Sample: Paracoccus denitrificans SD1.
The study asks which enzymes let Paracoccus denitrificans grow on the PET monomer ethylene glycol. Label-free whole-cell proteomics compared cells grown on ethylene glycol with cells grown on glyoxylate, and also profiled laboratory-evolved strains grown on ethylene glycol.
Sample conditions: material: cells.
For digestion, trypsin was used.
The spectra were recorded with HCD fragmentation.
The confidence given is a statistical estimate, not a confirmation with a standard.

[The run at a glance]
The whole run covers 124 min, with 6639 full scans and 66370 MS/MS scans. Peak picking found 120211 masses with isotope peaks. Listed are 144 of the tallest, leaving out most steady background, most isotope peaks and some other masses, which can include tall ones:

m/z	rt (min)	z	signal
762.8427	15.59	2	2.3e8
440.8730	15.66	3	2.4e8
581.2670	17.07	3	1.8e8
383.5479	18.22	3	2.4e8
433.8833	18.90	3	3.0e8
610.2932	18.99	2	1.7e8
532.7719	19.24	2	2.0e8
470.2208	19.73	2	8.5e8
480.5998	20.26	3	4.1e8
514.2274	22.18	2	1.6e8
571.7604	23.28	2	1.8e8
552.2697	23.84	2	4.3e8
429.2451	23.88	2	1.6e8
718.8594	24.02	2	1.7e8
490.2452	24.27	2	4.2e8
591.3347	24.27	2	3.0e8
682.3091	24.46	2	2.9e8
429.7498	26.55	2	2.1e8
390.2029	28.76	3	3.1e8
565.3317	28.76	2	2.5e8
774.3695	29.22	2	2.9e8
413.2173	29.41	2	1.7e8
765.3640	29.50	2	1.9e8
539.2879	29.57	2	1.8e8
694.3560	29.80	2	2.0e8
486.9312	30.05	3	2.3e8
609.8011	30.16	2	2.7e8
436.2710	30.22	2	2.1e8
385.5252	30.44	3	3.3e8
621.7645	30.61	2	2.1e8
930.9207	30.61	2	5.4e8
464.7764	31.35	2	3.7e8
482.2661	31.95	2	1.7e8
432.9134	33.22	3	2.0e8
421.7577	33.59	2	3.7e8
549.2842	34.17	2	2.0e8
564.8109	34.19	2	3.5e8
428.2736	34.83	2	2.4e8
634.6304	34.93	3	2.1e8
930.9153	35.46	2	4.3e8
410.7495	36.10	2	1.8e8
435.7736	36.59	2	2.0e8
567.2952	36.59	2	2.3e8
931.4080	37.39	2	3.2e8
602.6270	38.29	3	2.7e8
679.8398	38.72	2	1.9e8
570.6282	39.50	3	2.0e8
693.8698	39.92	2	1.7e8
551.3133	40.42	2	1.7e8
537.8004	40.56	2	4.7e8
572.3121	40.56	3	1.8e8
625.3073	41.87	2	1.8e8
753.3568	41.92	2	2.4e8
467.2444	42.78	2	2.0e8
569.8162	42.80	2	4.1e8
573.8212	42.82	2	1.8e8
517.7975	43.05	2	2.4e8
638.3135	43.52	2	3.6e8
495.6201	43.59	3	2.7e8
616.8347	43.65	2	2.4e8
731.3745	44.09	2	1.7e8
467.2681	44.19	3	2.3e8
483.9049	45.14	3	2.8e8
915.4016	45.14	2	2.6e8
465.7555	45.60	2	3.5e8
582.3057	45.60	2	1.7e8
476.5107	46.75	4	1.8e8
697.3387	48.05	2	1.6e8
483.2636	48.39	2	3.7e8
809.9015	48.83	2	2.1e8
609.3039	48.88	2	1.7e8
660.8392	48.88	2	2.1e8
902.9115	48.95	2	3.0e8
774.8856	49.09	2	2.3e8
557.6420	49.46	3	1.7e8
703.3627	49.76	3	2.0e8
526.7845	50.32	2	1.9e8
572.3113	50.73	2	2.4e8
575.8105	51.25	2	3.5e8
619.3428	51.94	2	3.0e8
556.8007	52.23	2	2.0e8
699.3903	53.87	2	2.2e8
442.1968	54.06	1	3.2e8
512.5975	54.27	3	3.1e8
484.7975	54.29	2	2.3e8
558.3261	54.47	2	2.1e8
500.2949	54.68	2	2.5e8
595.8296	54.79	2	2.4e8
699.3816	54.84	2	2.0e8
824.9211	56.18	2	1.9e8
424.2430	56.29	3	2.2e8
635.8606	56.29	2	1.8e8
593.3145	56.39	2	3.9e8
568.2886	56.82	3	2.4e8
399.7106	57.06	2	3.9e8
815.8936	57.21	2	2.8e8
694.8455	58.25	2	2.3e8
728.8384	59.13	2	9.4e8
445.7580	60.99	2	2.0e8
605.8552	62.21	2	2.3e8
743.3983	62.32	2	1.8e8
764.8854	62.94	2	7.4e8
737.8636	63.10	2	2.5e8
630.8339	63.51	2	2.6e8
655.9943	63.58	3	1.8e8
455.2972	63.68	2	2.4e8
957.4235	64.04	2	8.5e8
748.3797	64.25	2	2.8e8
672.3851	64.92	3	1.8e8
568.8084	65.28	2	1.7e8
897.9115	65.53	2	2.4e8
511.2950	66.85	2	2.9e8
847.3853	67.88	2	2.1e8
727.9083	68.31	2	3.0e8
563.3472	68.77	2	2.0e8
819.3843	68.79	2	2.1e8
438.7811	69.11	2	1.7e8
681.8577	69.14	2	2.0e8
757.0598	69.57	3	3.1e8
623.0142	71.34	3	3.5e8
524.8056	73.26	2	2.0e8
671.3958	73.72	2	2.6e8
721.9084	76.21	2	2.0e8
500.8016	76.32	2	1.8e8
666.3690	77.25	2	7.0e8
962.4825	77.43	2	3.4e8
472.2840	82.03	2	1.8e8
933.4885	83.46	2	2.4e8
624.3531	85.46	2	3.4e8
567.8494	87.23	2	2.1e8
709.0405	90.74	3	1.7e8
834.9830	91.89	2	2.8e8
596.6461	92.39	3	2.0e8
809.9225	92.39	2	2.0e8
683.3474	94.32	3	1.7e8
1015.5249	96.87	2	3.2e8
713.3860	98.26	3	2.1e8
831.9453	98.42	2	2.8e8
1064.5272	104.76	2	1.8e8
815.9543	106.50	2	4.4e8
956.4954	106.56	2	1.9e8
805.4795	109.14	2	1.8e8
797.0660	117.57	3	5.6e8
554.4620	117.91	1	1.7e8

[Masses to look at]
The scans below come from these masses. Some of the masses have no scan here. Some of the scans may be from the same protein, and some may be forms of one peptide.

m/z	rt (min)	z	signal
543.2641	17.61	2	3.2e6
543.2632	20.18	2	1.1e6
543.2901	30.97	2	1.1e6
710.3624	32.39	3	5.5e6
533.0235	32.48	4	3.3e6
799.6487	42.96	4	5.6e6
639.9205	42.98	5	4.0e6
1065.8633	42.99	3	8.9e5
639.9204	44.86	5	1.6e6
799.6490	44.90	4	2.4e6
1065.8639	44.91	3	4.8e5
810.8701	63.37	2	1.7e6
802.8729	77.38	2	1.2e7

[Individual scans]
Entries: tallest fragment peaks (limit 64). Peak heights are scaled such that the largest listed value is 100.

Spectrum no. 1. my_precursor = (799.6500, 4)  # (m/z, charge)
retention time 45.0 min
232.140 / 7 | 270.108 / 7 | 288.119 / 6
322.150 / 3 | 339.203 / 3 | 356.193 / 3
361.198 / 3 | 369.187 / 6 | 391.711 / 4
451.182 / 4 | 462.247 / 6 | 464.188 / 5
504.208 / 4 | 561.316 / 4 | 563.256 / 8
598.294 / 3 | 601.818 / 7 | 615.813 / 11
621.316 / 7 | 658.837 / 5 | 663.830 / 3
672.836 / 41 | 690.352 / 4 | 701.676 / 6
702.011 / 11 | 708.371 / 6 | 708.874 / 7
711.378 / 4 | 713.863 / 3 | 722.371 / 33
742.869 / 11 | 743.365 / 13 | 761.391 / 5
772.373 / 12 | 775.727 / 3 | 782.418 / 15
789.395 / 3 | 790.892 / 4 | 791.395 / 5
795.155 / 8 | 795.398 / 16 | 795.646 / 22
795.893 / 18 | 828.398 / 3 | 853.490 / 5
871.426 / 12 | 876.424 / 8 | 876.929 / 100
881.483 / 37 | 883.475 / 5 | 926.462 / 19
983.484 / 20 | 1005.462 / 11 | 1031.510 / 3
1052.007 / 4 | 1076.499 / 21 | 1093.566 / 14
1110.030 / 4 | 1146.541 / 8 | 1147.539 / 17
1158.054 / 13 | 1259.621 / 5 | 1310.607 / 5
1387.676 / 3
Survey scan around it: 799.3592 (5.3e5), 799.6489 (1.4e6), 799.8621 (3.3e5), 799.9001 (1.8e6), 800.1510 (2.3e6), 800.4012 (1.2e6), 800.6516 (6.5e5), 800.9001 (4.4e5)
Proposed sequence: RPDQTIAVPDHNVPTTPDRVN[Deamidated]GIENPEGR, high
Protein: 3-isopropylmalate dehydratase large subunit (leuC, A1B513)
Peak assignments:
232.140 / 7 (y2) | 270.108 / 7 (?) | 288.119 / 6 (?)
322.150 / 3 (?) | 339.203 / 3 (?) | 356.193 / 3 (b6²⁺)
361.198 / 3 (?) | 369.187 / 6 (b3) | 391.711 / 4 (b7²⁺)
451.182 / 4 (?) | 462.247 / 6 (?) | 464.188 / 5 (internal-PDHN)
504.208 / 4 (?) | 561.316 / 4 (?) | 563.256 / 8 (internal-PDHNV)
598.294 / 3 (b5) | 601.818 / 7 (?) | 615.813 / 11 (b11²⁺)
621.316 / 7 (y11²⁺) | 658.837 / 5 (?) | 663.830 / 3 (b12-H2O²⁺)
672.836 / 41 (b12²⁺) | 690.352 / 4 (?) | 701.676 / 6 (y19³⁺)
702.011 / 11 (y19³⁺ 13C) | 708.371 / 6 (?) | 708.874 / 7 (?)
711.378 / 4 (b6) | 713.863 / 3 (b13-NH3²⁺) | 722.371 / 33 (b13²⁺)
742.869 / 11 (?) | 743.365 / 13 (?) | 761.391 / 5 (?)
772.373 / 12 (y21³⁺) | 775.727 / 3 (b21³⁺) | 782.418 / 15 (b7)
789.395 / 3 (?) | 790.892 / 4 (?) | 791.395 / 5 (?)
795.155 / 8 (?) | 795.398 / 16 (p-NH3⁴⁺) | 795.646 / 22 (p-NH3⁴⁺ 13C)
795.893 / 18 (p-NH3⁴⁺ 13C2) | 828.398 / 3 (y15²⁺) | 853.490 / 5 (a8)
871.426 / 12 (y8) | 876.424 / 8 (?) | 876.929 / 100 (y16²⁺)
881.483 / 37 (b8) | 883.475 / 5 (?) | 926.462 / 19 (y17²⁺)
983.484 / 20 (y18²⁺) | 1005.462 / 11 (?) | 1031.510 / 3 (?)
1052.007 / 4 (y19²⁺) | 1076.499 / 21 (?) | 1093.566 / 14 (b10)
1110.030 / 4 (?) | 1146.541 / 8 (?) | 1147.539 / 17 (?)
1158.054 / 13 (y21²⁺) | 1259.621 / 5 (?) | 1310.607 / 5 (?)
1387.676 / 3 (?)

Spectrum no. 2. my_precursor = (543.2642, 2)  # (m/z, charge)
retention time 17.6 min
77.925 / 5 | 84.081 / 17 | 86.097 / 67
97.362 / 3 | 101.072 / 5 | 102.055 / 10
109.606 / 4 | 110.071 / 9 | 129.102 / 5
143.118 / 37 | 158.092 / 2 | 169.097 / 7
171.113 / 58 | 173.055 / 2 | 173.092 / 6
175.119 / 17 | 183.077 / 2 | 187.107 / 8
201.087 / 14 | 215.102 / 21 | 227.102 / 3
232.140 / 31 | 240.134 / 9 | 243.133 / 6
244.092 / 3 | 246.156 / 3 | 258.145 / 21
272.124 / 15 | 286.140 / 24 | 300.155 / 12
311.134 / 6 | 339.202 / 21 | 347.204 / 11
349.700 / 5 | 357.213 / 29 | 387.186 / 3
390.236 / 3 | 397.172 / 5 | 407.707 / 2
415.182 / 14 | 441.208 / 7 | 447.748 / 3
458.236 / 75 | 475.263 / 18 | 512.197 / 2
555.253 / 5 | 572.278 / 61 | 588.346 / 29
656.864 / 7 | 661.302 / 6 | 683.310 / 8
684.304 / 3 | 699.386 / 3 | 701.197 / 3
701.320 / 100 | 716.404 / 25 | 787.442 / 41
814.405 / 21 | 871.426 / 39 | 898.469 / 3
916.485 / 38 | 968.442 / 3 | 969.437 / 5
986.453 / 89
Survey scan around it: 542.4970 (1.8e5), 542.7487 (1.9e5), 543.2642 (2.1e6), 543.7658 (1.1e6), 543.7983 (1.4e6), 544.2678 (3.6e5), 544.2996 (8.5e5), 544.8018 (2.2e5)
Proposed sequence: VDGIENPEGR, very high
Protein: 3-isopropylmalate dehydratase large subunit (leuC, A1B513) (or a close relative)
Peak assignments:
77.925 / 5 (?) | 84.081 / 17 (?) | 86.097 / 67 (Imm-L/I)
97.362 / 3 (?) | 101.072 / 5 (?) | 102.055 / 10 (Imm-E)
109.606 / 4 (?) | 110.071 / 9 (?) | 129.102 / 5 (?)
143.118 / 37 (?) | 158.092 / 2 (y1-NH3) | 169.097 / 7 (?)
171.113 / 58 (?) | 173.055 / 2 (internal-DG) | 173.092 / 6 (?)
175.119 / 17 (y1) | 183.077 / 2 (?) | 187.107 / 8 (a2)
201.087 / 14 (?) | 215.102 / 21 (b2) | 227.102 / 3 (internal-PE)
232.140 / 31 (y2) | 240.134 / 9 (?) | 243.133 / 6 (internal-IE)
244.092 / 3 (internal-EN) | 246.156 / 3 (?) | 258.145 / 21 (?)
272.124 / 15 (b3) | 286.140 / 24 (internal-DGI) | 300.155 / 12 (?)
311.134 / 6 (?) | 339.202 / 21 (?) | 347.204 / 11 (?)
349.700 / 5 (?) | 357.213 / 29 (?) | 387.186 / 3 (?)
390.236 / 3 (?) | 397.172 / 5 (?) | 407.707 / 2 (y7²⁺)
415.182 / 14 (internal-DGIE) | 441.208 / 7 (y4-NH3) | 447.748 / 3 (?)
458.236 / 75 (y4) | 475.263 / 18 (?) | 512.197 / 2 (?)
555.253 / 5 (y5-NH3) | 572.278 / 61 (y5) | 588.346 / 29 (?)
656.864 / 7 (?) | 661.302 / 6 (?) | 683.310 / 8 (y6-H2O)
684.304 / 3 (?) | 699.386 / 3 (?) | 701.197 / 3 (?)
701.320 / 100 (y6) | 716.404 / 25 (?) | 787.442 / 41 (?)
814.405 / 21 (y7) | 871.426 / 39 (y8) | 898.469 / 3 (?)
916.485 / 38 (?) | 968.442 / 3 (y9-H2O) | 969.437 / 5 (?)
986.453 / 89 (y9)
Probable second peptide in the scan: VAEAQLQTAR/2 at m/z 543.80, with b2 171.113, y2 246.156, b3 300.155, y3 347.204, y4 475.263, y5 588.346, y6 716.404, y7 787.442, y8 916.485

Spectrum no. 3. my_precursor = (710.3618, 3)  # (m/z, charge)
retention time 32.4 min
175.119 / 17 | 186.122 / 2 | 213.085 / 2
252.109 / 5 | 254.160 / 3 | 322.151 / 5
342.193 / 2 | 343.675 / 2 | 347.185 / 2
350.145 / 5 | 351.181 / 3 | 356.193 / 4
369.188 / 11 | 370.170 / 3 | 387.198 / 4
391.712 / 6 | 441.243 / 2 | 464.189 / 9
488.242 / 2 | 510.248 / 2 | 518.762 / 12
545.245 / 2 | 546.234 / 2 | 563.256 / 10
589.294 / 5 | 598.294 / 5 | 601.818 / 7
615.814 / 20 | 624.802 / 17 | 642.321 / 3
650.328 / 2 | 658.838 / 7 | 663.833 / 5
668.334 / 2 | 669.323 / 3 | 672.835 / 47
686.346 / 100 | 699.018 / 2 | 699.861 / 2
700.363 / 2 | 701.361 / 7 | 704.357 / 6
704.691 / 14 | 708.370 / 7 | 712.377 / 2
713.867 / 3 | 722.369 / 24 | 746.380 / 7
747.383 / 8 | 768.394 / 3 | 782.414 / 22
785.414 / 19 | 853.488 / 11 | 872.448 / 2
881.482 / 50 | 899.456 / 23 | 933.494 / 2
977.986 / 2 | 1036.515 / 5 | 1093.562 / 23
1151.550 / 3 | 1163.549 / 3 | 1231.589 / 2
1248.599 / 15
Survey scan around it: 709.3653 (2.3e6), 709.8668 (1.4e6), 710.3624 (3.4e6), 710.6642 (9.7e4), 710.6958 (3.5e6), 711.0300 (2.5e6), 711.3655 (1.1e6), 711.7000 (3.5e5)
Against scan 1, the neutral mass is about 1066.51 Da lighter. The peaks in common include that scan's b6²⁺, b7, b7²⁺, b8, b10, b11²⁺, b12²⁺ and b13²⁺. Shifted by that mass, divided by the ion's charge: scan 1's y16²⁺ to 343.675 (y6²⁺ here), y19²⁺ to 518.762 (y9²⁺ here), y21²⁺ to 624.802 (y11²⁺ here).
Proposed sequence: RPDQTIAVPDHNVPTTPDR, very high
Protein: 3-isopropylmalate dehydratase large subunit (leuC, A1B513)
Peak assignments:
175.119 / 17 (y1) | 186.122 / 2 (?) | 213.085 / 2 (internal-PD)
252.109 / 5 (internal-HN) | 254.160 / 3 (b2) | 322.151 / 5 (?)
342.193 / 2 (?) | 343.675 / 2 (y6²⁺) | 347.185 / 2 (b6-H2O²⁺)
350.145 / 5 (internal-PDH) | 351.181 / 3 (b3-H2O) | 356.193 / 4 (b6²⁺)
369.188 / 11 (b3) | 370.170 / 3 (y3-NH3) | 387.198 / 4 (y3)
391.712 / 6 (b7²⁺) | 441.243 / 2 (b8²⁺) | 464.189 / 9 (internal-PDHN)
488.242 / 2 (y4) | 510.248 / 2 (y9-NH3²⁺) | 518.762 / 12 (y9²⁺)
545.245 / 2 (?) | 546.234 / 2 (?) | 563.256 / 10 (internal-PDHNV)
589.294 / 5 (y5) | 598.294 / 5 (b5) | 601.818 / 7 (?)
615.814 / 20 (b11²⁺) | 624.802 / 17 (y11²⁺) | 642.321 / 3 (?)
650.328 / 2 (?) | 658.838 / 7 (?) | 663.833 / 5 (b12-H2O²⁺)
668.334 / 2 (y6-H2O) | 669.323 / 3 (y6-NH3) | 672.835 / 47 (b12²⁺)
686.346 / 100 (y6) | 699.018 / 2 (?) | 699.861 / 2 (?)
700.363 / 2 (?) | 701.361 / 7 (?) | 704.357 / 6 (p-H2O³⁺)
704.691 / 14 (p-NH3³⁺) | 708.370 / 7 (?) | 712.377 / 2 (?)
713.867 / 3 (?) | 722.369 / 24 (b13²⁺) | 746.380 / 7 (?)
747.383 / 8 (?) | 768.394 / 3 (y7-NH3) | 782.414 / 22 (b7)
785.414 / 19 (y7) | 853.488 / 11 (a8) | 872.448 / 2 (?)
881.482 / 50 (b8) | 899.456 / 23 (y8) | 933.494 / 2 (?)
977.986 / 2 (b18²⁺) | 1036.515 / 5 (y9) | 1093.562 / 23 (b10)
1151.550 / 3 (y10) | 1163.549 / 3 (?) | 1231.589 / 2 (?)
1248.599 / 15 (y11)

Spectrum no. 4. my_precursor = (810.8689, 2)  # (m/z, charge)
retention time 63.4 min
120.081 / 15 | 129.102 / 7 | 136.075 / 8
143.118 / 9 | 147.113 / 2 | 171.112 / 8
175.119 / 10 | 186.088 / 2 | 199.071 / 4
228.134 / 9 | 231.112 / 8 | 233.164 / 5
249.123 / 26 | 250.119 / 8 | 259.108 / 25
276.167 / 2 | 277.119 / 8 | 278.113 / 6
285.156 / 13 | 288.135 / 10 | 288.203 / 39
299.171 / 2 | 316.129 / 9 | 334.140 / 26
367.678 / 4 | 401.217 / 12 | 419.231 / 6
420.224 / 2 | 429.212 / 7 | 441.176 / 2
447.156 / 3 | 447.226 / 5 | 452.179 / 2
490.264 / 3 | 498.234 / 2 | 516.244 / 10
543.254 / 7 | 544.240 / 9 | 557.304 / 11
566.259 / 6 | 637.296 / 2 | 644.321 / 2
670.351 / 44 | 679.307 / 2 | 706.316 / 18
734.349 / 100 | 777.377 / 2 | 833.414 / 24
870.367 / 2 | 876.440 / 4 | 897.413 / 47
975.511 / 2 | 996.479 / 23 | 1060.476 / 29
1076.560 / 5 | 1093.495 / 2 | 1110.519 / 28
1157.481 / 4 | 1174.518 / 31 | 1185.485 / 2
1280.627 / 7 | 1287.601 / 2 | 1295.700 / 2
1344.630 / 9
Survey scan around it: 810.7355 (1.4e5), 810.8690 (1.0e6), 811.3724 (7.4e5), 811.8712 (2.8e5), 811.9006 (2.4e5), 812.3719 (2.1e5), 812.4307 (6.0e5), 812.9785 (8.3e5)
Proposed sequence: EFGLNYYPM[Oxidation]SDIR, very high
Protein: 3-isopropylmalate dehydratase large subunit (leuC, A1B513)
Peak assignments:
120.081 / 15 (Imm-F) | 129.102 / 7 (?) | 136.075 / 8 (Imm-Y)
143.118 / 9 (internal-GL-CO) | 147.113 / 2 (?) | 171.112 / 8 (internal-GL)
175.119 / 10 (y1) | 186.088 / 2 (?) | 199.071 / 4 (?)
228.134 / 9 (internal-LN) | 231.112 / 8 (?) | 233.164 / 5 (?)
249.123 / 26 (a2) | 250.119 / 8 (internal-NY-CO) | 259.108 / 25 (b2-H2O)
276.167 / 2 (?) | 277.119 / 8 (b2) | 278.113 / 6 (internal-NY)
285.156 / 13 (internal-GLN) | 288.135 / 10 (?) | 288.203 / 39 (y2)
299.171 / 2 (?) | 316.129 / 9 (b3-H2O) | 334.140 / 26 (b3)
367.678 / 4 (y6²⁺) | 401.217 / 12 (?) | 419.231 / 6 (a4)
420.224 / 2 (?) | 429.212 / 7 (b4-H2O) | 441.176 / 2 (internal-NYY)
447.156 / 3 (internal-PM[Oxidation]SD) | 447.226 / 5 (b4) | 452.179 / 2 (?)
490.264 / 3 (y4) | 498.234 / 2 (?) | 516.244 / 10 (?)
543.254 / 7 (b5-H2O) | 544.240 / 9 (b5-NH3) | 557.304 / 11 (?)
566.259 / 6 (?) | 637.296 / 2 (y5) | 644.321 / 2 (?)
670.351 / 44 (y6-CH4SO) | 679.307 / 2 (?) | 706.316 / 18 (b6-H2O)
734.349 / 100 (y6) | 777.377 / 2 (?) | 833.414 / 24 (y7-CH4SO)
870.367 / 2 (b7-NH3) | 876.440 / 4 (?) | 897.413 / 47 (y7)
975.511 / 2 (?) | 996.479 / 23 (y8-CH4SO) | 1060.476 / 29 (y8)
1076.560 / 5 (?) | 1093.495 / 2 (?) | 1110.519 / 28 (y9-CH4SO)
1157.481 / 4 (?) | 1174.518 / 31 (y9) | 1185.485 / 2 (?)
1280.627 / 7 (y11-CH4SO) | 1287.601 / 2 (y10) | 1295.700 / 2 (?)
1344.630 / 9 (y11)

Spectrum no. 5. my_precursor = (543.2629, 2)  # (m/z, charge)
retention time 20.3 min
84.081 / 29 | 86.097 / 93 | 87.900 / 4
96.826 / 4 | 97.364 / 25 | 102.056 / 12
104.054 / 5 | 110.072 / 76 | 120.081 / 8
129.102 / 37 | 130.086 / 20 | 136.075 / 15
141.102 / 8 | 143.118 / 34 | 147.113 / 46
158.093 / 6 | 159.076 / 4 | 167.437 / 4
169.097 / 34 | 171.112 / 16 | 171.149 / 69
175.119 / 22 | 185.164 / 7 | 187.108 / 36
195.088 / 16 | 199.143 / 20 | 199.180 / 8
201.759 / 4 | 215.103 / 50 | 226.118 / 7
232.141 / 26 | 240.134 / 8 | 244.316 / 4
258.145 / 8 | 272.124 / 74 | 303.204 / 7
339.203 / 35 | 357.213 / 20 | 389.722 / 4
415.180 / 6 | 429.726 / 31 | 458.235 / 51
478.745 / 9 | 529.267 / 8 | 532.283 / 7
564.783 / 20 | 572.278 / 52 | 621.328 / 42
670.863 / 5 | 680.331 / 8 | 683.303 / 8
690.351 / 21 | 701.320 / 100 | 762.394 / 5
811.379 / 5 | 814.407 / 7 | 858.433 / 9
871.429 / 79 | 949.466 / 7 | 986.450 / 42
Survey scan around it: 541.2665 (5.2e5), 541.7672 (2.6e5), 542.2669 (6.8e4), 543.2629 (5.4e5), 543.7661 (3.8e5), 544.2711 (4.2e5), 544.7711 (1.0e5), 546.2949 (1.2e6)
The same precursor as scan 2, but 3 min later. Recurring here: that scan's y1, y2, y4, y5, y6, y7, y8 and y9.
Proposed sequence: VDGIENPEGR, very high
Protein: 3-isopropylmalate dehydratase large subunit (leuC, A1B513) (or a close relative)
Peak assignments:
84.081 / 29 (?) | 86.097 / 93 (Imm-L/I) | 87.900 / 4 (?)
96.826 / 4 (?) | 97.364 / 25 (?) | 102.056 / 12 (Imm-E)
104.054 / 5 (?) | 110.072 / 76 (?) | 120.081 / 8 (?)
129.102 / 37 (?) | 130.086 / 20 (?) | 136.075 / 15 (?)
141.102 / 8 (?) | 143.118 / 34 (internal-GI-CO) | 147.113 / 46 (?)
158.093 / 6 (y1-NH3) | 159.076 / 4 (?) | 167.437 / 4 (?)
169.097 / 34 (?) | 171.112 / 16 (internal-GI) | 171.149 / 69 (?)
175.119 / 22 (y1) | 185.164 / 7 (?) | 187.108 / 36 (a2)
195.088 / 16 (?) | 199.143 / 20 (?) | 199.180 / 8 (?)
201.759 / 4 (?) | 215.103 / 50 (b2) | 226.118 / 7 (?)
232.141 / 26 (y2) | 240.134 / 8 (?) | 244.316 / 4 (?)
258.145 / 8 (?) | 272.124 / 74 (b3) | 303.204 / 7 (?)
339.203 / 35 (?) | 357.213 / 20 (?) | 389.722 / 4 (?)
415.180 / 6 (internal-DGIE) | 429.726 / 31 (?) | 458.235 / 51 (y4)
478.745 / 9 (?) | 529.267 / 8 (?) | 532.283 / 7 (?)
564.783 / 20 (?) | 572.278 / 52 (y5) | 621.328 / 42 (?)
670.863 / 5 (?) | 680.331 / 8 (?) | 683.303 / 8 (y6-H2O)
690.351 / 21 (?) | 701.320 / 100 (y6) | 762.394 / 5 (?)
811.379 / 5 (?) | 814.407 / 7 (y7) | 858.433 / 9 (?)
871.429 / 79 (y8) | 949.466 / 7 (?) | 986.450 / 42 (y9)

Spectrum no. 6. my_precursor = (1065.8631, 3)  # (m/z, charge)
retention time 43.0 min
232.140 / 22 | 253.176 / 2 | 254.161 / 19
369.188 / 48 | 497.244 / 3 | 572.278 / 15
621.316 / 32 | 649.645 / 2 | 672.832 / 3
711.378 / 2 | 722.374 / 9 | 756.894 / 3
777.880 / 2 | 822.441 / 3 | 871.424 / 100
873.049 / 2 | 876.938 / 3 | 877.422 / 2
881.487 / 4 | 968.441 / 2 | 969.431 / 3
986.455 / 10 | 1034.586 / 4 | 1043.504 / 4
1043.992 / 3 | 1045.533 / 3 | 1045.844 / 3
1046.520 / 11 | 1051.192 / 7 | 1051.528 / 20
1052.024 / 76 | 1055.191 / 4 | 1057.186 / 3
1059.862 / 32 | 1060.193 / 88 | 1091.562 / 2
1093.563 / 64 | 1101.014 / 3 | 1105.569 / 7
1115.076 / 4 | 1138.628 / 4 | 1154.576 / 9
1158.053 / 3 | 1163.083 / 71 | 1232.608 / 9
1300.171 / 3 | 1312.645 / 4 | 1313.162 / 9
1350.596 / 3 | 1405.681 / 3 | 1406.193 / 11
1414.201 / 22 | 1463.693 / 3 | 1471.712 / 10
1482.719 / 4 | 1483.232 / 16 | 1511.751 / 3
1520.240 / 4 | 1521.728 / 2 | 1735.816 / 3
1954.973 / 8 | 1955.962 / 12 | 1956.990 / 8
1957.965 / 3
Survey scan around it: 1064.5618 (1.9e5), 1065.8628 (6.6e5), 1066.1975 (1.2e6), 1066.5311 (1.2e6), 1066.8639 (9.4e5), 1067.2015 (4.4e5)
Same neutral mass as scan 1, at another charge, but 2 min earlier. Shared peaks include scan 1's b12²⁺, b13²⁺, y2, y8, y11²⁺, y16²⁺, y19²⁺ and y21²⁺.
Proposed sequence: RPDQTIAVPDHNVPTTPDRVN[Deamidated]GIENPEGR, very high
Protein: 3-isopropylmalate dehydratase large subunit (leuC, A1B513)
Peak assignments:
232.140 / 22 (y2) | 253.176 / 2 (?) | 254.161 / 19 (b2)
369.188 / 48 (b3) | 497.244 / 3 (b4) | 572.278 / 15 (y5)
621.316 / 32 (y11²⁺) | 649.645 / 2 (?) | 672.832 / 3 (b12²⁺)
711.378 / 2 (b6) | 722.374 / 9 (b13²⁺) | 756.894 / 3 (?)
777.880 / 2 (y14²⁺) | 822.441 / 3 (?) | 871.424 / 100 (y8)
873.049 / 2 (?) | 876.938 / 3 (y16²⁺) | 877.422 / 2 (?)
881.487 / 4 (b8) | 968.441 / 2 (y9-H2O) | 969.431 / 3 (y9-NH3)
986.455 / 10 (y9) | 1034.586 / 4 (?) | 1043.504 / 4 (y19-NH3²⁺)
1043.992 / 3 (?) | 1045.533 / 3 (?) | 1045.844 / 3 (?)
1046.520 / 11 (?) | 1051.192 / 7 (?) | 1051.528 / 20 (?)
1052.024 / 76 (y19²⁺) | 1055.191 / 4 (?) | 1057.186 / 3 (?)
1059.862 / 32 (p-H2O³⁺) | 1060.193 / 88 (p-NH3³⁺) | 1091.562 / 2 (?)
1093.563 / 64 (b10) | 1101.014 / 3 (y20-NH3²⁺) | 1105.569 / 7 (b20²⁺)
1115.076 / 4 (?) | 1138.628 / 4 (?) | 1154.576 / 9 (b21-NH3²⁺)
1158.053 / 3 (y21²⁺) | 1163.083 / 71 (b21²⁺) | 1232.608 / 9 (?)
1300.171 / 3 (?) | 1312.645 / 4 (b24²⁺) | 1313.162 / 9 (?)
1350.596 / 3 (?) | 1405.681 / 3 (y26-NH3²⁺) | 1406.193 / 11 (?)
1414.201 / 22 (y26²⁺) | 1463.693 / 3 (?) | 1471.712 / 10 (y27²⁺)
1482.719 / 4 (b27²⁺) | 1483.232 / 16 (?) | 1511.751 / 3 (?)
1520.240 / 4 (y28²⁺) | 1521.728 / 2 (?) | 1735.816 / 3 (y16-NH3)
1954.973 / 8 (b18) | 1955.962 / 12 (b18 13C) | 1956.990 / 8 (?)
1957.965 / 3 (?)

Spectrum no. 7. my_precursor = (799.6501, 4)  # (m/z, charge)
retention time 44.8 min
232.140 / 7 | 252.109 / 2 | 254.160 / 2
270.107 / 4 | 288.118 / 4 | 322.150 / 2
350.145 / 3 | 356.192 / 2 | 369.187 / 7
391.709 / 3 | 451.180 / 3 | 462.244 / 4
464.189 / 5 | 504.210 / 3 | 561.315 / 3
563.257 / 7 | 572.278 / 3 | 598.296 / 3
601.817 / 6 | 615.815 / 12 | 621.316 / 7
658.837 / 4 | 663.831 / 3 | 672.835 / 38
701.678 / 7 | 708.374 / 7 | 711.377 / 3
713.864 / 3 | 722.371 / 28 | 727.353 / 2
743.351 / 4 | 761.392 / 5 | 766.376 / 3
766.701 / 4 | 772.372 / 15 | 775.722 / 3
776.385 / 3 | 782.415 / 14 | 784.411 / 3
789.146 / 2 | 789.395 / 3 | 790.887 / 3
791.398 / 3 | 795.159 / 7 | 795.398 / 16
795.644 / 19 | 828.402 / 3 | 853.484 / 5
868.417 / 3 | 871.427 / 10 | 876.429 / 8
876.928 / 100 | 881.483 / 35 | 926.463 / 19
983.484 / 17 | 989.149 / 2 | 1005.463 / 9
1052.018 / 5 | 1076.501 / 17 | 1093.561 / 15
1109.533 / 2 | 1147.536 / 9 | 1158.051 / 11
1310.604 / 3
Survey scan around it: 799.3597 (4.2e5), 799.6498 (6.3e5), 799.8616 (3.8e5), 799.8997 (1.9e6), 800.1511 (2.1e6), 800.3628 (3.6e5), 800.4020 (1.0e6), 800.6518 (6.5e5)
The same precursor as scan 1 and at about the same time. The peaks in common include that scan's y15²⁺, y16²⁺, y17²⁺, y18²⁺, y19²⁺, y19³⁺, y21²⁺ and y21³⁺.
Proposed sequence: RPDQTIAVPDHNVPTTPDRVN[Deamidated]GIENPEGR, high
Protein: 3-isopropylmalate dehydratase large subunit (leuC, A1B513)
Peak assignments:
232.140 / 7 (y2) | 252.109 / 2 (internal-HN) | 254.160 / 2 (b2)
270.107 / 4 (?) | 288.118 / 4 (?) | 322.150 / 2 (?)
350.145 / 3 (internal-PDH) | 356.192 / 2 (b6²⁺) | 369.187 / 7 (b3)
391.709 / 3 (b7²⁺) | 451.180 / 3 (?) | 462.244 / 4 (?)
464.189 / 5 (internal-PDHN) | 504.210 / 3 (?) | 561.315 / 3 (?)
563.257 / 7 (internal-PDHNV) | 572.278 / 3 (y5) | 598.296 / 3 (b5)
601.817 / 6 (?) | 615.815 / 12 (b11²⁺) | 621.316 / 7 (y11²⁺)
658.837 / 4 (?) | 663.831 / 3 (b12-H2O²⁺) | 672.835 / 38 (b12²⁺)
701.678 / 7 (y19³⁺) | 708.374 / 7 (?) | 711.377 / 3 (b6)
713.864 / 3 (?) | 722.371 / 28 (b13²⁺) | 727.353 / 2 (y13²⁺)
743.351 / 4 (?) | 761.392 / 5 (?) | 766.376 / 3 (?)
766.701 / 4 (?) | 772.372 / 15 (y21³⁺) | 775.722 / 3 (b21³⁺)
776.385 / 3 (?) | 782.415 / 14 (b7) | 784.411 / 3 (?)
789.146 / 2 (?) | 789.395 / 3 (?) | 790.887 / 3 (?)
791.398 / 3 (?) | 795.159 / 7 (?) | 795.398 / 16 (p-NH3⁴⁺)
795.644 / 19 (p-NH3⁴⁺ 13C) | 828.402 / 3 (y15²⁺) | 853.484 / 5 (a8)
868.417 / 3 (y16-NH3²⁺) | 871.427 / 10 (y8) | 876.429 / 8 (?)
876.928 / 100 (y16²⁺) | 881.483 / 35 (b8) | 926.463 / 19 (y17²⁺)
983.484 / 17 (y18²⁺) | 989.149 / 2 (?) | 1005.463 / 9 (?)
1052.018 / 5 (y19²⁺) | 1076.501 / 17 (?) | 1093.561 / 15 (b10)
1109.533 / 2 (y20²⁺) | 1147.536 / 9 (?) | 1158.051 / 11 (y21²⁺)
1310.604 / 3 (?)

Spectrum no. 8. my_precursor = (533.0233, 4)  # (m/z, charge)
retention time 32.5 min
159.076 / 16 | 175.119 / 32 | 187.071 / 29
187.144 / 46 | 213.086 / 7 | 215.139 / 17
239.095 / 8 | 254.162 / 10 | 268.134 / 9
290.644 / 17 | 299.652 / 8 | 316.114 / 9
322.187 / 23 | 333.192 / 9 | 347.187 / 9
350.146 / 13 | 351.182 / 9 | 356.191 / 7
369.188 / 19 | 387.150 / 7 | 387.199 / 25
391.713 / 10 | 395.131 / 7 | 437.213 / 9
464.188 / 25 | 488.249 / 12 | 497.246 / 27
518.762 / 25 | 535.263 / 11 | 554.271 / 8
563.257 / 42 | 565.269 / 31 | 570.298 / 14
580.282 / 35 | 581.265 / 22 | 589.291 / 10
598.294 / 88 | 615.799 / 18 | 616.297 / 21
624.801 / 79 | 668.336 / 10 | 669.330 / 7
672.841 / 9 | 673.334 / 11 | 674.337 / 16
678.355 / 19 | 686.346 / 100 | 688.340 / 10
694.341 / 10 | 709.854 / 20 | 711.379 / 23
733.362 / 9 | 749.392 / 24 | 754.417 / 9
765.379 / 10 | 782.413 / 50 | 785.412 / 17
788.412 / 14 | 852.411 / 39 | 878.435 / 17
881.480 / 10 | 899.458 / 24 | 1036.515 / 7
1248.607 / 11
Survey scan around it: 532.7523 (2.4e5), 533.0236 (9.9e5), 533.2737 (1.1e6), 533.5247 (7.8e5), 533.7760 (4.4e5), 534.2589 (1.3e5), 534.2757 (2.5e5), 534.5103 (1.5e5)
Same neutral mass as scan 3, at another charge and at about the same time. Shared peaks include scan 3's y5, y6, y7, y8, y9, y9²⁺, y11 and y11²⁺.
Proposed sequence: RPDQTIAVPDHNVPTTPDR, very high
Protein: 3-isopropylmalate dehydratase large subunit (leuC, A1B513)
Peak assignments:
159.076 / 16 (?) | 175.119 / 32 (y1) | 187.071 / 29 (?)
187.144 / 46 (internal-TI-CO) | 213.086 / 7 (internal-PD) | 215.139 / 17 (internal-TI)
239.095 / 8 (?) | 254.162 / 10 (b2) | 268.134 / 9 (?)
290.644 / 17 (b5-H2O²⁺) | 299.652 / 8 (b5²⁺) | 316.114 / 9 (?)
322.187 / 23 (?) | 333.192 / 9 (?) | 347.187 / 9 (b6-H2O²⁺)
350.146 / 13 (internal-PDH) | 351.182 / 9 (b3-H2O) | 356.191 / 7 (b6²⁺)
369.188 / 19 (b3) | 387.150 / 7 (?) | 387.199 / 25 (y3)
391.713 / 10 (b7²⁺) | 395.131 / 7 (?) | 437.213 / 9 (?)
464.188 / 25 (internal-PDHN) | 488.249 / 12 (y4) | 497.246 / 27 (b4)
518.762 / 25 (y9²⁺) | 535.263 / 11 (?) | 554.271 / 8 (?)
563.257 / 42 (internal-PDHNV) | 565.269 / 31 (?) | 570.298 / 14 (a5)
580.282 / 35 (b5-H2O) | 581.265 / 22 (b5-NH3) | 589.291 / 10 (y5)
598.294 / 88 (b5) | 615.799 / 18 (y11-H2O²⁺) | 616.297 / 21 (y11-H2O²⁺ 13C)
624.801 / 79 (y11²⁺) | 668.336 / 10 (y6-H2O) | 669.330 / 7 (?)
672.841 / 9 (b12²⁺) | 673.334 / 11 (?) | 674.337 / 16 (y12²⁺)
678.355 / 19 (?) | 686.346 / 100 (y6) | 688.340 / 10 (?)
694.341 / 10 (?) | 709.854 / 20 (y13²⁺) | 711.379 / 23 (b6)
733.362 / 9 (?) | 749.392 / 24 (?) | 754.417 / 9 (a7)
765.379 / 10 (b7-NH3) | 782.413 / 50 (b7) | 785.412 / 17 (y7)
788.412 / 14 (?) | 852.411 / 39 (?) | 878.435 / 17 (?)
881.480 / 10 (b8) | 899.458 / 24 (y8) | 1036.515 / 7 (y9)
1248.607 / 11 (y11)
Probable second peptide in the scan: GEEAIQDFR/2 at m/z 532.75, with b2 187.071, b3 316.114, y2 322.187, b4 387.150, y3 437.213, y4 565.269, y5 678.355, y6 749.392, y7 878.435

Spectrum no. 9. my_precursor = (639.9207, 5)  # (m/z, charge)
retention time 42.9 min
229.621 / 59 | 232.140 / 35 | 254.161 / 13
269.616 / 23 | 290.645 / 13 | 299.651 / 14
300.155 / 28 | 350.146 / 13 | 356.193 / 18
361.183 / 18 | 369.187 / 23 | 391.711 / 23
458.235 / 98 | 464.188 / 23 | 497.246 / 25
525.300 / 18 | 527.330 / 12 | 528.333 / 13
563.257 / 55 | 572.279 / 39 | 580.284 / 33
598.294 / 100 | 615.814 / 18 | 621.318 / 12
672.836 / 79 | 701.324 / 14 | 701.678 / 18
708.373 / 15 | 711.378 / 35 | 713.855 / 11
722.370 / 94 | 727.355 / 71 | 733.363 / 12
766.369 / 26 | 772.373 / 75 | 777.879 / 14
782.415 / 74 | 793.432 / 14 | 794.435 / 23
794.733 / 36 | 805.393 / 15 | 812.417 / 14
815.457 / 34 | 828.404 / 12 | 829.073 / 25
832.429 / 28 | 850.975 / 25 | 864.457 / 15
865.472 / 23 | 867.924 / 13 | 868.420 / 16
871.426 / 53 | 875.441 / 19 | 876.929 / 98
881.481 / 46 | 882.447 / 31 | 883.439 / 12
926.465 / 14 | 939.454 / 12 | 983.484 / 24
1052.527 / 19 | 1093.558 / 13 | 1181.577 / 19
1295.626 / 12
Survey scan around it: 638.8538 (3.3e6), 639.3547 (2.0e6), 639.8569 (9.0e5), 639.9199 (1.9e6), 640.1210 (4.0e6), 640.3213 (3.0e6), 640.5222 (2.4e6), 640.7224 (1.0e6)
Same neutral mass as scan 6, in a different charge state and at about the same time. Shared peaks include that scan's b12²⁺, b13²⁺, y2, y5, y8, y11²⁺, y14²⁺ and y16²⁺.
Proposed sequence: RPDQTIAVPDHNVPTTPDRVN[Deamidated]GIENPEGR, very high
Protein: 3-isopropylmalate dehydratase large subunit (leuC, A1B513)
Peak assignments:
229.621 / 59 (y4²⁺) | 232.140 / 35 (y2) | 254.161 / 13 (b2)
269.616 / 23 (?) | 290.645 / 13 (b5-H2O²⁺) | 299.651 / 14 (b5²⁺)
300.155 / 28 (internal-PTT) | 350.146 / 13 (internal-PDH) | 356.193 / 18 (b6²⁺)
361.183 / 18 (y3) | 369.187 / 23 (b3) | 391.711 / 23 (b7²⁺)
458.235 / 98 (y4) | 464.188 / 23 (internal-PDHN) | 497.246 / 25 (b4)
525.300 / 18 (?) | 527.330 / 12 (?) | 528.333 / 13 (?)
563.257 / 55 (internal-PDHNV) | 572.279 / 39 (y5) | 580.284 / 33 (b5-H2O)
598.294 / 100 (b5) | 615.814 / 18 (b11²⁺) | 621.318 / 12 (y11²⁺)
672.836 / 79 (b12²⁺) | 701.324 / 14 (y6) | 701.678 / 18 (y19³⁺)
708.373 / 15 (?) | 711.378 / 35 (b6) | 713.855 / 11 (b13-NH3²⁺)
722.370 / 94 (b13²⁺) | 727.355 / 71 (y13²⁺) | 733.363 / 12 (?)
766.369 / 26 (?) | 772.373 / 75 (y21³⁺) | 777.879 / 14 (y14²⁺)
782.415 / 74 (b7) | 793.432 / 14 (?) | 794.435 / 23 (?)
794.733 / 36 (b22³⁺) | 805.393 / 15 (y22³⁺) | 812.417 / 14 (b15-H2O²⁺)
815.457 / 34 (?) | 828.404 / 12 (y15²⁺) | 829.073 / 25 (y23³⁺)
832.429 / 28 (b23³⁺) | 850.975 / 25 (?) | 864.457 / 15 (b8-NH3)
865.472 / 23 (?) | 867.924 / 13 (y16-H2O²⁺) | 868.420 / 16 (y16-NH3²⁺)
871.426 / 53 (y8) | 875.441 / 19 (b24³⁺) | 876.929 / 98 (y16²⁺)
881.481 / 46 (b8) | 882.447 / 31 (?) | 883.439 / 12 (?)
926.465 / 14 (y17²⁺) | 939.454 / 12 (?) | 983.484 / 24 (y18²⁺)
1052.527 / 19 (?) | 1093.558 / 13 (b10) | 1181.577 / 19 (?)
1295.626 / 12 (?)

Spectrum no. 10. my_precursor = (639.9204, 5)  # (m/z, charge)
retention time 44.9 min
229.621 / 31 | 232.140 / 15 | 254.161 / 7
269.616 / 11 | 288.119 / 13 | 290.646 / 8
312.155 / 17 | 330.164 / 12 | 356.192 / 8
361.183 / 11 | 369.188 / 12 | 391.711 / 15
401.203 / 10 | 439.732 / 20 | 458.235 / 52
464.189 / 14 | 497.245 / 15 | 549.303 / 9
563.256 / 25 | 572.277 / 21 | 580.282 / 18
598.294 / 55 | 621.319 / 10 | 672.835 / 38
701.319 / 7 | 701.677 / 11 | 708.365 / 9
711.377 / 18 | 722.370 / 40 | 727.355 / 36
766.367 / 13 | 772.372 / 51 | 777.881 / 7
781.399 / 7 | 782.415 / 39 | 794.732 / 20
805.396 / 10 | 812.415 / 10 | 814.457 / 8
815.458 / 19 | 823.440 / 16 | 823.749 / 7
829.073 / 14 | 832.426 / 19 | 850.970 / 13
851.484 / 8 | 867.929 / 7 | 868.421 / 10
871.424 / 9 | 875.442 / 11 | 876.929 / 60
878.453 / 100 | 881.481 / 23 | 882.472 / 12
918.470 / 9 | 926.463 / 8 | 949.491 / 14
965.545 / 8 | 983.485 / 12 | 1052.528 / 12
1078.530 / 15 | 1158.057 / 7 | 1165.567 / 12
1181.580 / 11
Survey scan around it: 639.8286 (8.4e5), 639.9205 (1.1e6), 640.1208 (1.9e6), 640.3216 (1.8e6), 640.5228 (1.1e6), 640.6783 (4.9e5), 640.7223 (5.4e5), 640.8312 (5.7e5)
The same precursor as scan 9, but 2 min later. Shared peaks include that scan's y14²⁺, y16²⁺, y17²⁺, y18²⁺, y19³⁺, y21³⁺, y22³⁺ and y23³⁺.
Proposed sequence: RPDQTIAVPDHNVPTTPDRVN[Deamidated]GIENPEGR, high
Protein: 3-isopropylmalate dehydratase large subunit (leuC, A1B513)
Peak assignments:
229.621 / 31 (y4²⁺) | 232.140 / 15 (y2) | 254.161 / 7 (b2)
269.616 / 11 (?) | 288.119 / 13 (?) | 290.646 / 8 (b5-H2O²⁺)
312.155 / 17 (internal-VPD) | 330.164 / 12 (?) | 356.192 / 8 (b6²⁺)
361.183 / 11 (y3) | 369.188 / 12 (b3) | 391.711 / 15 (b7²⁺)
401.203 / 10 (?) | 439.732 / 20 (?) | 458.235 / 52 (y4)
464.189 / 14 (internal-PDHN) | 497.245 / 15 (b4) | 549.303 / 9 (?)
563.256 / 25 (internal-PDHNV) | 572.277 / 21 (y5) | 580.282 / 18 (b5-H2O)
598.294 / 55 (b5) | 621.319 / 10 (y11²⁺) | 672.835 / 38 (b12²⁺)
701.319 / 7 (y6) | 701.677 / 11 (y19³⁺) | 708.365 / 9 (?)
711.377 / 18 (b6) | 722.370 / 40 (b13²⁺) | 727.355 / 36 (y13²⁺)
766.367 / 13 (?) | 772.372 / 51 (y21³⁺) | 777.881 / 7 (y14²⁺)
781.399 / 7 (?) | 782.415 / 39 (b7) | 794.732 / 20 (b22³⁺)
805.396 / 10 (y22³⁺) | 812.415 / 10 (b15-H2O²⁺) | 814.457 / 8 (?)
815.458 / 19 (?) | 823.440 / 16 (?) | 823.749 / 7 (?)
829.073 / 14 (y23³⁺) | 832.426 / 19 (b23³⁺) | 850.970 / 13 (?)
851.484 / 8 (?) | 867.929 / 7 (y16-H2O²⁺) | 868.421 / 10 (y16-NH3²⁺)
871.424 / 9 (y8) | 875.442 / 11 (b24³⁺) | 876.929 / 60 (y16²⁺)
878.453 / 100 (?) | 881.481 / 23 (b8) | 882.472 / 12 (?)
918.470 / 9 (?) | 926.463 / 8 (y17²⁺) | 949.491 / 14 (?)
965.545 / 8 (?) | 983.485 / 12 (y18²⁺) | 1052.528 / 12 (?)
1078.530 / 15 (?) | 1158.057 / 7 (y21²⁺) | 1165.567 / 12 (?)
1181.580 / 11 (?)

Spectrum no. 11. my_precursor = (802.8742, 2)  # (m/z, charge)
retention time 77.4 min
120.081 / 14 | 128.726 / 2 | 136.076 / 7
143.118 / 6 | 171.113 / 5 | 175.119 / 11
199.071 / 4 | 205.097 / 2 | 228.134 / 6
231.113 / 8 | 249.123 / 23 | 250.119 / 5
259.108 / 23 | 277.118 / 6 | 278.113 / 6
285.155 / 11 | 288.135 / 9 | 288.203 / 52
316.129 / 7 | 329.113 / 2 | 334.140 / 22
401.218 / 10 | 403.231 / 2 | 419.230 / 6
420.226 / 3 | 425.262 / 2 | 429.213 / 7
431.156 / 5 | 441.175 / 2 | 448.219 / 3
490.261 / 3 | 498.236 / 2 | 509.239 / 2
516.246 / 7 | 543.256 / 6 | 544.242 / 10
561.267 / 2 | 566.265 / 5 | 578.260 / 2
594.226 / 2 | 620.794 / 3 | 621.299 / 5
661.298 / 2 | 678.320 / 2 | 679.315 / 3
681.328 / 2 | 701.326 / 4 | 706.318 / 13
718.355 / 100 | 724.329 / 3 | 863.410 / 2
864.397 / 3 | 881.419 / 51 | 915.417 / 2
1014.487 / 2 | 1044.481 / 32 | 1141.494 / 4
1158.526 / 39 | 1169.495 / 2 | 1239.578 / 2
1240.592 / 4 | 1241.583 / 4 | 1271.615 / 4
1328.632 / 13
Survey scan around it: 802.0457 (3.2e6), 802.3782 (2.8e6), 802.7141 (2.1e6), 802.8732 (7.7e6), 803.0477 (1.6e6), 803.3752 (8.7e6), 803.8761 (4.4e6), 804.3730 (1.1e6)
Relative to scan 4, this peptide measures about 15.99 Da lighter. The peaks in common include scan 4's b2, b3, y1, y2 and y4. Moved by the same mass: scan 4's y5 to 621.299, y6 to 718.355, y7 to 881.419, y8 to 1044.481, y9 to 1158.526.
Proposed sequence: EFGLNYYPMSDIR, very high
Protein: 3-isopropylmalate dehydratase large subunit (leuC, A1B513)
Peak assignments:
120.081 / 14 (Imm-F) | 128.726 / 2 (?) | 136.076 / 7 (Imm-Y)
143.118 / 6 (internal-GL-CO) | 171.113 / 5 (internal-GL) | 175.119 / 11 (y1)
199.071 / 4 (?) | 205.097 / 2 (internal-FG) | 228.134 / 6 (internal-LN)
231.113 / 8 (?) | 249.123 / 23 (a2) | 250.119 / 5 (internal-NY-CO)
259.108 / 23 (b2-H2O) | 277.118 / 6 (b2) | 278.113 / 6 (internal-NY)
285.155 / 11 (internal-GLN) | 288.135 / 9 (?) | 288.203 / 52 (y2)
316.129 / 7 (b3-H2O) | 329.113 / 2 (?) | 334.140 / 22 (b3)
401.218 / 10 (?) | 403.231 / 2 (y3) | 419.230 / 6 (?)
420.226 / 3 (?) | 425.262 / 2 (?) | 429.213 / 7 (b4-H2O)
431.156 / 5 (?) | 441.175 / 2 (internal-NYY) | 448.219 / 3 (internal-GLNY)
490.261 / 3 (y4) | 498.236 / 2 (?) | 509.239 / 2 (?)
516.246 / 7 (?) | 543.256 / 6 (b5-H2O) | 544.242 / 10 (b5-NH3)
561.267 / 2 (b5) | 566.265 / 5 (?) | 578.260 / 2 (?)
594.226 / 2 (?) | 620.794 / 3 (?) | 621.299 / 5 (y5)
661.298 / 2 (?) | 678.320 / 2 (?) | 679.315 / 3 (?)
681.328 / 2 (?) | 701.326 / 4 (y6-NH3) | 706.318 / 13 (b6-H2O)
718.355 / 100 (y6) | 724.329 / 3 (b6) | 863.410 / 2 (y7-H2O)
864.397 / 3 (y7-NH3) | 881.419 / 51 (y7) | 915.417 / 2 (?)
1014.487 / 2 (?) | 1044.481 / 32 (y8) | 1141.494 / 4 (y9-NH3)
1158.526 / 39 (y9) | 1169.495 / 2 (?) | 1239.578 / 2 (?)
1240.592 / 4 (?) | 1241.583 / 4 (?) | 1271.615 / 4 (y10)
1328.632 / 13 (y11)

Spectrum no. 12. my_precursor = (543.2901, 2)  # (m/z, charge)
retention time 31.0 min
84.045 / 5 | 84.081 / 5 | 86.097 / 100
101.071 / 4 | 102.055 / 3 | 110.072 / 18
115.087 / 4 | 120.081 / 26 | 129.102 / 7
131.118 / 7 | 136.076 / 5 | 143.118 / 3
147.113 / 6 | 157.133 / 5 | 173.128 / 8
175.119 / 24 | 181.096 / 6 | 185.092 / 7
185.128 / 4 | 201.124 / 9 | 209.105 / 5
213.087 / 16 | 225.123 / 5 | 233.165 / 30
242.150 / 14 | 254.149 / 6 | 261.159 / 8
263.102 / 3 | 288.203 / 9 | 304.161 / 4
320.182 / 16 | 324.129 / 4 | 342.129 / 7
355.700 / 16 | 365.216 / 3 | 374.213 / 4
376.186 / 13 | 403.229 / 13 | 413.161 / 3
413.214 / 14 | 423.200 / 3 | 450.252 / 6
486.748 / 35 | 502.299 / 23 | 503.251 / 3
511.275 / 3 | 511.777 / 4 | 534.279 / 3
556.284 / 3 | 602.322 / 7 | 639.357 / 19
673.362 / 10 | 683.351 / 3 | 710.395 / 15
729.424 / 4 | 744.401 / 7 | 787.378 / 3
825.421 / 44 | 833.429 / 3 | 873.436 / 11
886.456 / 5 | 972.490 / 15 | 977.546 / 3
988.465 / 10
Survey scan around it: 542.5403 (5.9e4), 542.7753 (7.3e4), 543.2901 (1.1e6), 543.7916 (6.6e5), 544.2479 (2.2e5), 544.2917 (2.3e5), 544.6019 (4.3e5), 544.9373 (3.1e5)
Proposed sequence: IFDAHVVER, very high
Protein: 3-isopropylmalate dehydratase large subunit (leuC, A1B513)
Peak assignments:
84.045 / 5 (Imm-E-H2O) | 84.081 / 5 (?) | 86.097 / 100 (Imm-L/I)
101.071 / 4 (?) | 102.055 / 3 (Imm-E) | 110.072 / 18 (Imm-H)
115.087 / 4 (?) | 120.081 / 26 (Imm-F) | 129.102 / 7 (?)
131.118 / 7 (?) | 136.076 / 5 (?) | 143.118 / 3 (?)
147.113 / 6 (?) | 157.133 / 5 (?) | 173.128 / 8 (?)
175.119 / 24 (y1) | 181.096 / 6 (?) | 185.092 / 7 (?)
185.128 / 4 (?) | 201.124 / 9 (?) | 209.105 / 5 (internal-AH)
213.087 / 16 (?) | 225.123 / 5 (?) | 233.165 / 30 (a2)
242.150 / 14 (?) | 254.149 / 6 (?) | 261.159 / 8 (b2)
263.102 / 3 (internal-FD) | 288.203 / 9 (?) | 304.161 / 4 (y2)
320.182 / 16 (y5²⁺) | 324.129 / 4 (internal-DAH) | 342.129 / 7 (?)
355.700 / 16 (y6²⁺) | 365.216 / 3 (?) | 374.213 / 4 (?)
376.186 / 13 (b3) | 403.229 / 13 (y3) | 413.161 / 3 (?)
413.214 / 14 (y7²⁺) | 423.200 / 3 (internal-DAHV) | 450.252 / 6 (?)
486.748 / 35 (y8²⁺) | 502.299 / 23 (y4) | 503.251 / 3 (?)
511.275 / 3 (?) | 511.777 / 4 (?) | 534.279 / 3 (?)
556.284 / 3 (?) | 602.322 / 7 (?) | 639.357 / 19 (y5)
673.362 / 10 (?) | 683.351 / 3 (b6) | 710.395 / 15 (y6)
729.424 / 4 (?) | 744.401 / 7 (?) | 787.378 / 3 (?)
825.421 / 44 (y7) | 833.429 / 3 (?) | 873.436 / 11 (?)
886.456 / 5 (?) | 972.490 / 15 (y8) | 977.546 / 3 (?)
988.465 / 10 (?)

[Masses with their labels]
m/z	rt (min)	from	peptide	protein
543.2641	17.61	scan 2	VDGIENPEGR	leuC (or a close relative)
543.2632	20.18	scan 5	VDGIENPEGR	leuC (or a close relative)
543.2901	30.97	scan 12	IFDAHVVER	leuC
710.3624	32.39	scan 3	RPDQTIAVPDHNVPTTPDR	leuC
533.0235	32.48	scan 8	RPDQTIAVPDHNVPTTPDR	leuC
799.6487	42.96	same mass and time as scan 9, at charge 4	RPDQTIAVPDHNVPTTPDRVN[Deamidated]GIENPEGR	leuC
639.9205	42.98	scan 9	RPDQTIAVPDHNVPTTPDRVN[Deamidated]GIENPEGR	leuC
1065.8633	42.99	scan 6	RPDQTIAVPDHNVPTTPDRVN[Deamidated]GIENPEGR	leuC
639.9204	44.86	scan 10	RPDQTIAVPDHNVPTTPDRVN[Deamidated]GIENPEGR	leuC
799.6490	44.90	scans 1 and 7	RPDQTIAVPDHNVPTTPDRVN[Deamidated]GIENPEGR	leuC
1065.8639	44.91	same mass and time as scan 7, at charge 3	RPDQTIAVPDHNVPTTPDRVN[Deamidated]GIENPEGR	leuC
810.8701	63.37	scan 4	EFGLNYYPM[Oxidation]SDIR	leuC
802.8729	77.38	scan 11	EFGLNYYPMSDIR	leuC

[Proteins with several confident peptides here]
- Scans 1, 2, 3, 4, 5, 6, 7, 8, 9, 10, 11 and 12: 5 peptides of 3-isopropylmalate dehydratase large subunit (leuC, A1B513). These scans cover residues 17-25, 61-89 and 101-113 of its 478 residues. 1 of the peptides could also come from a close relative.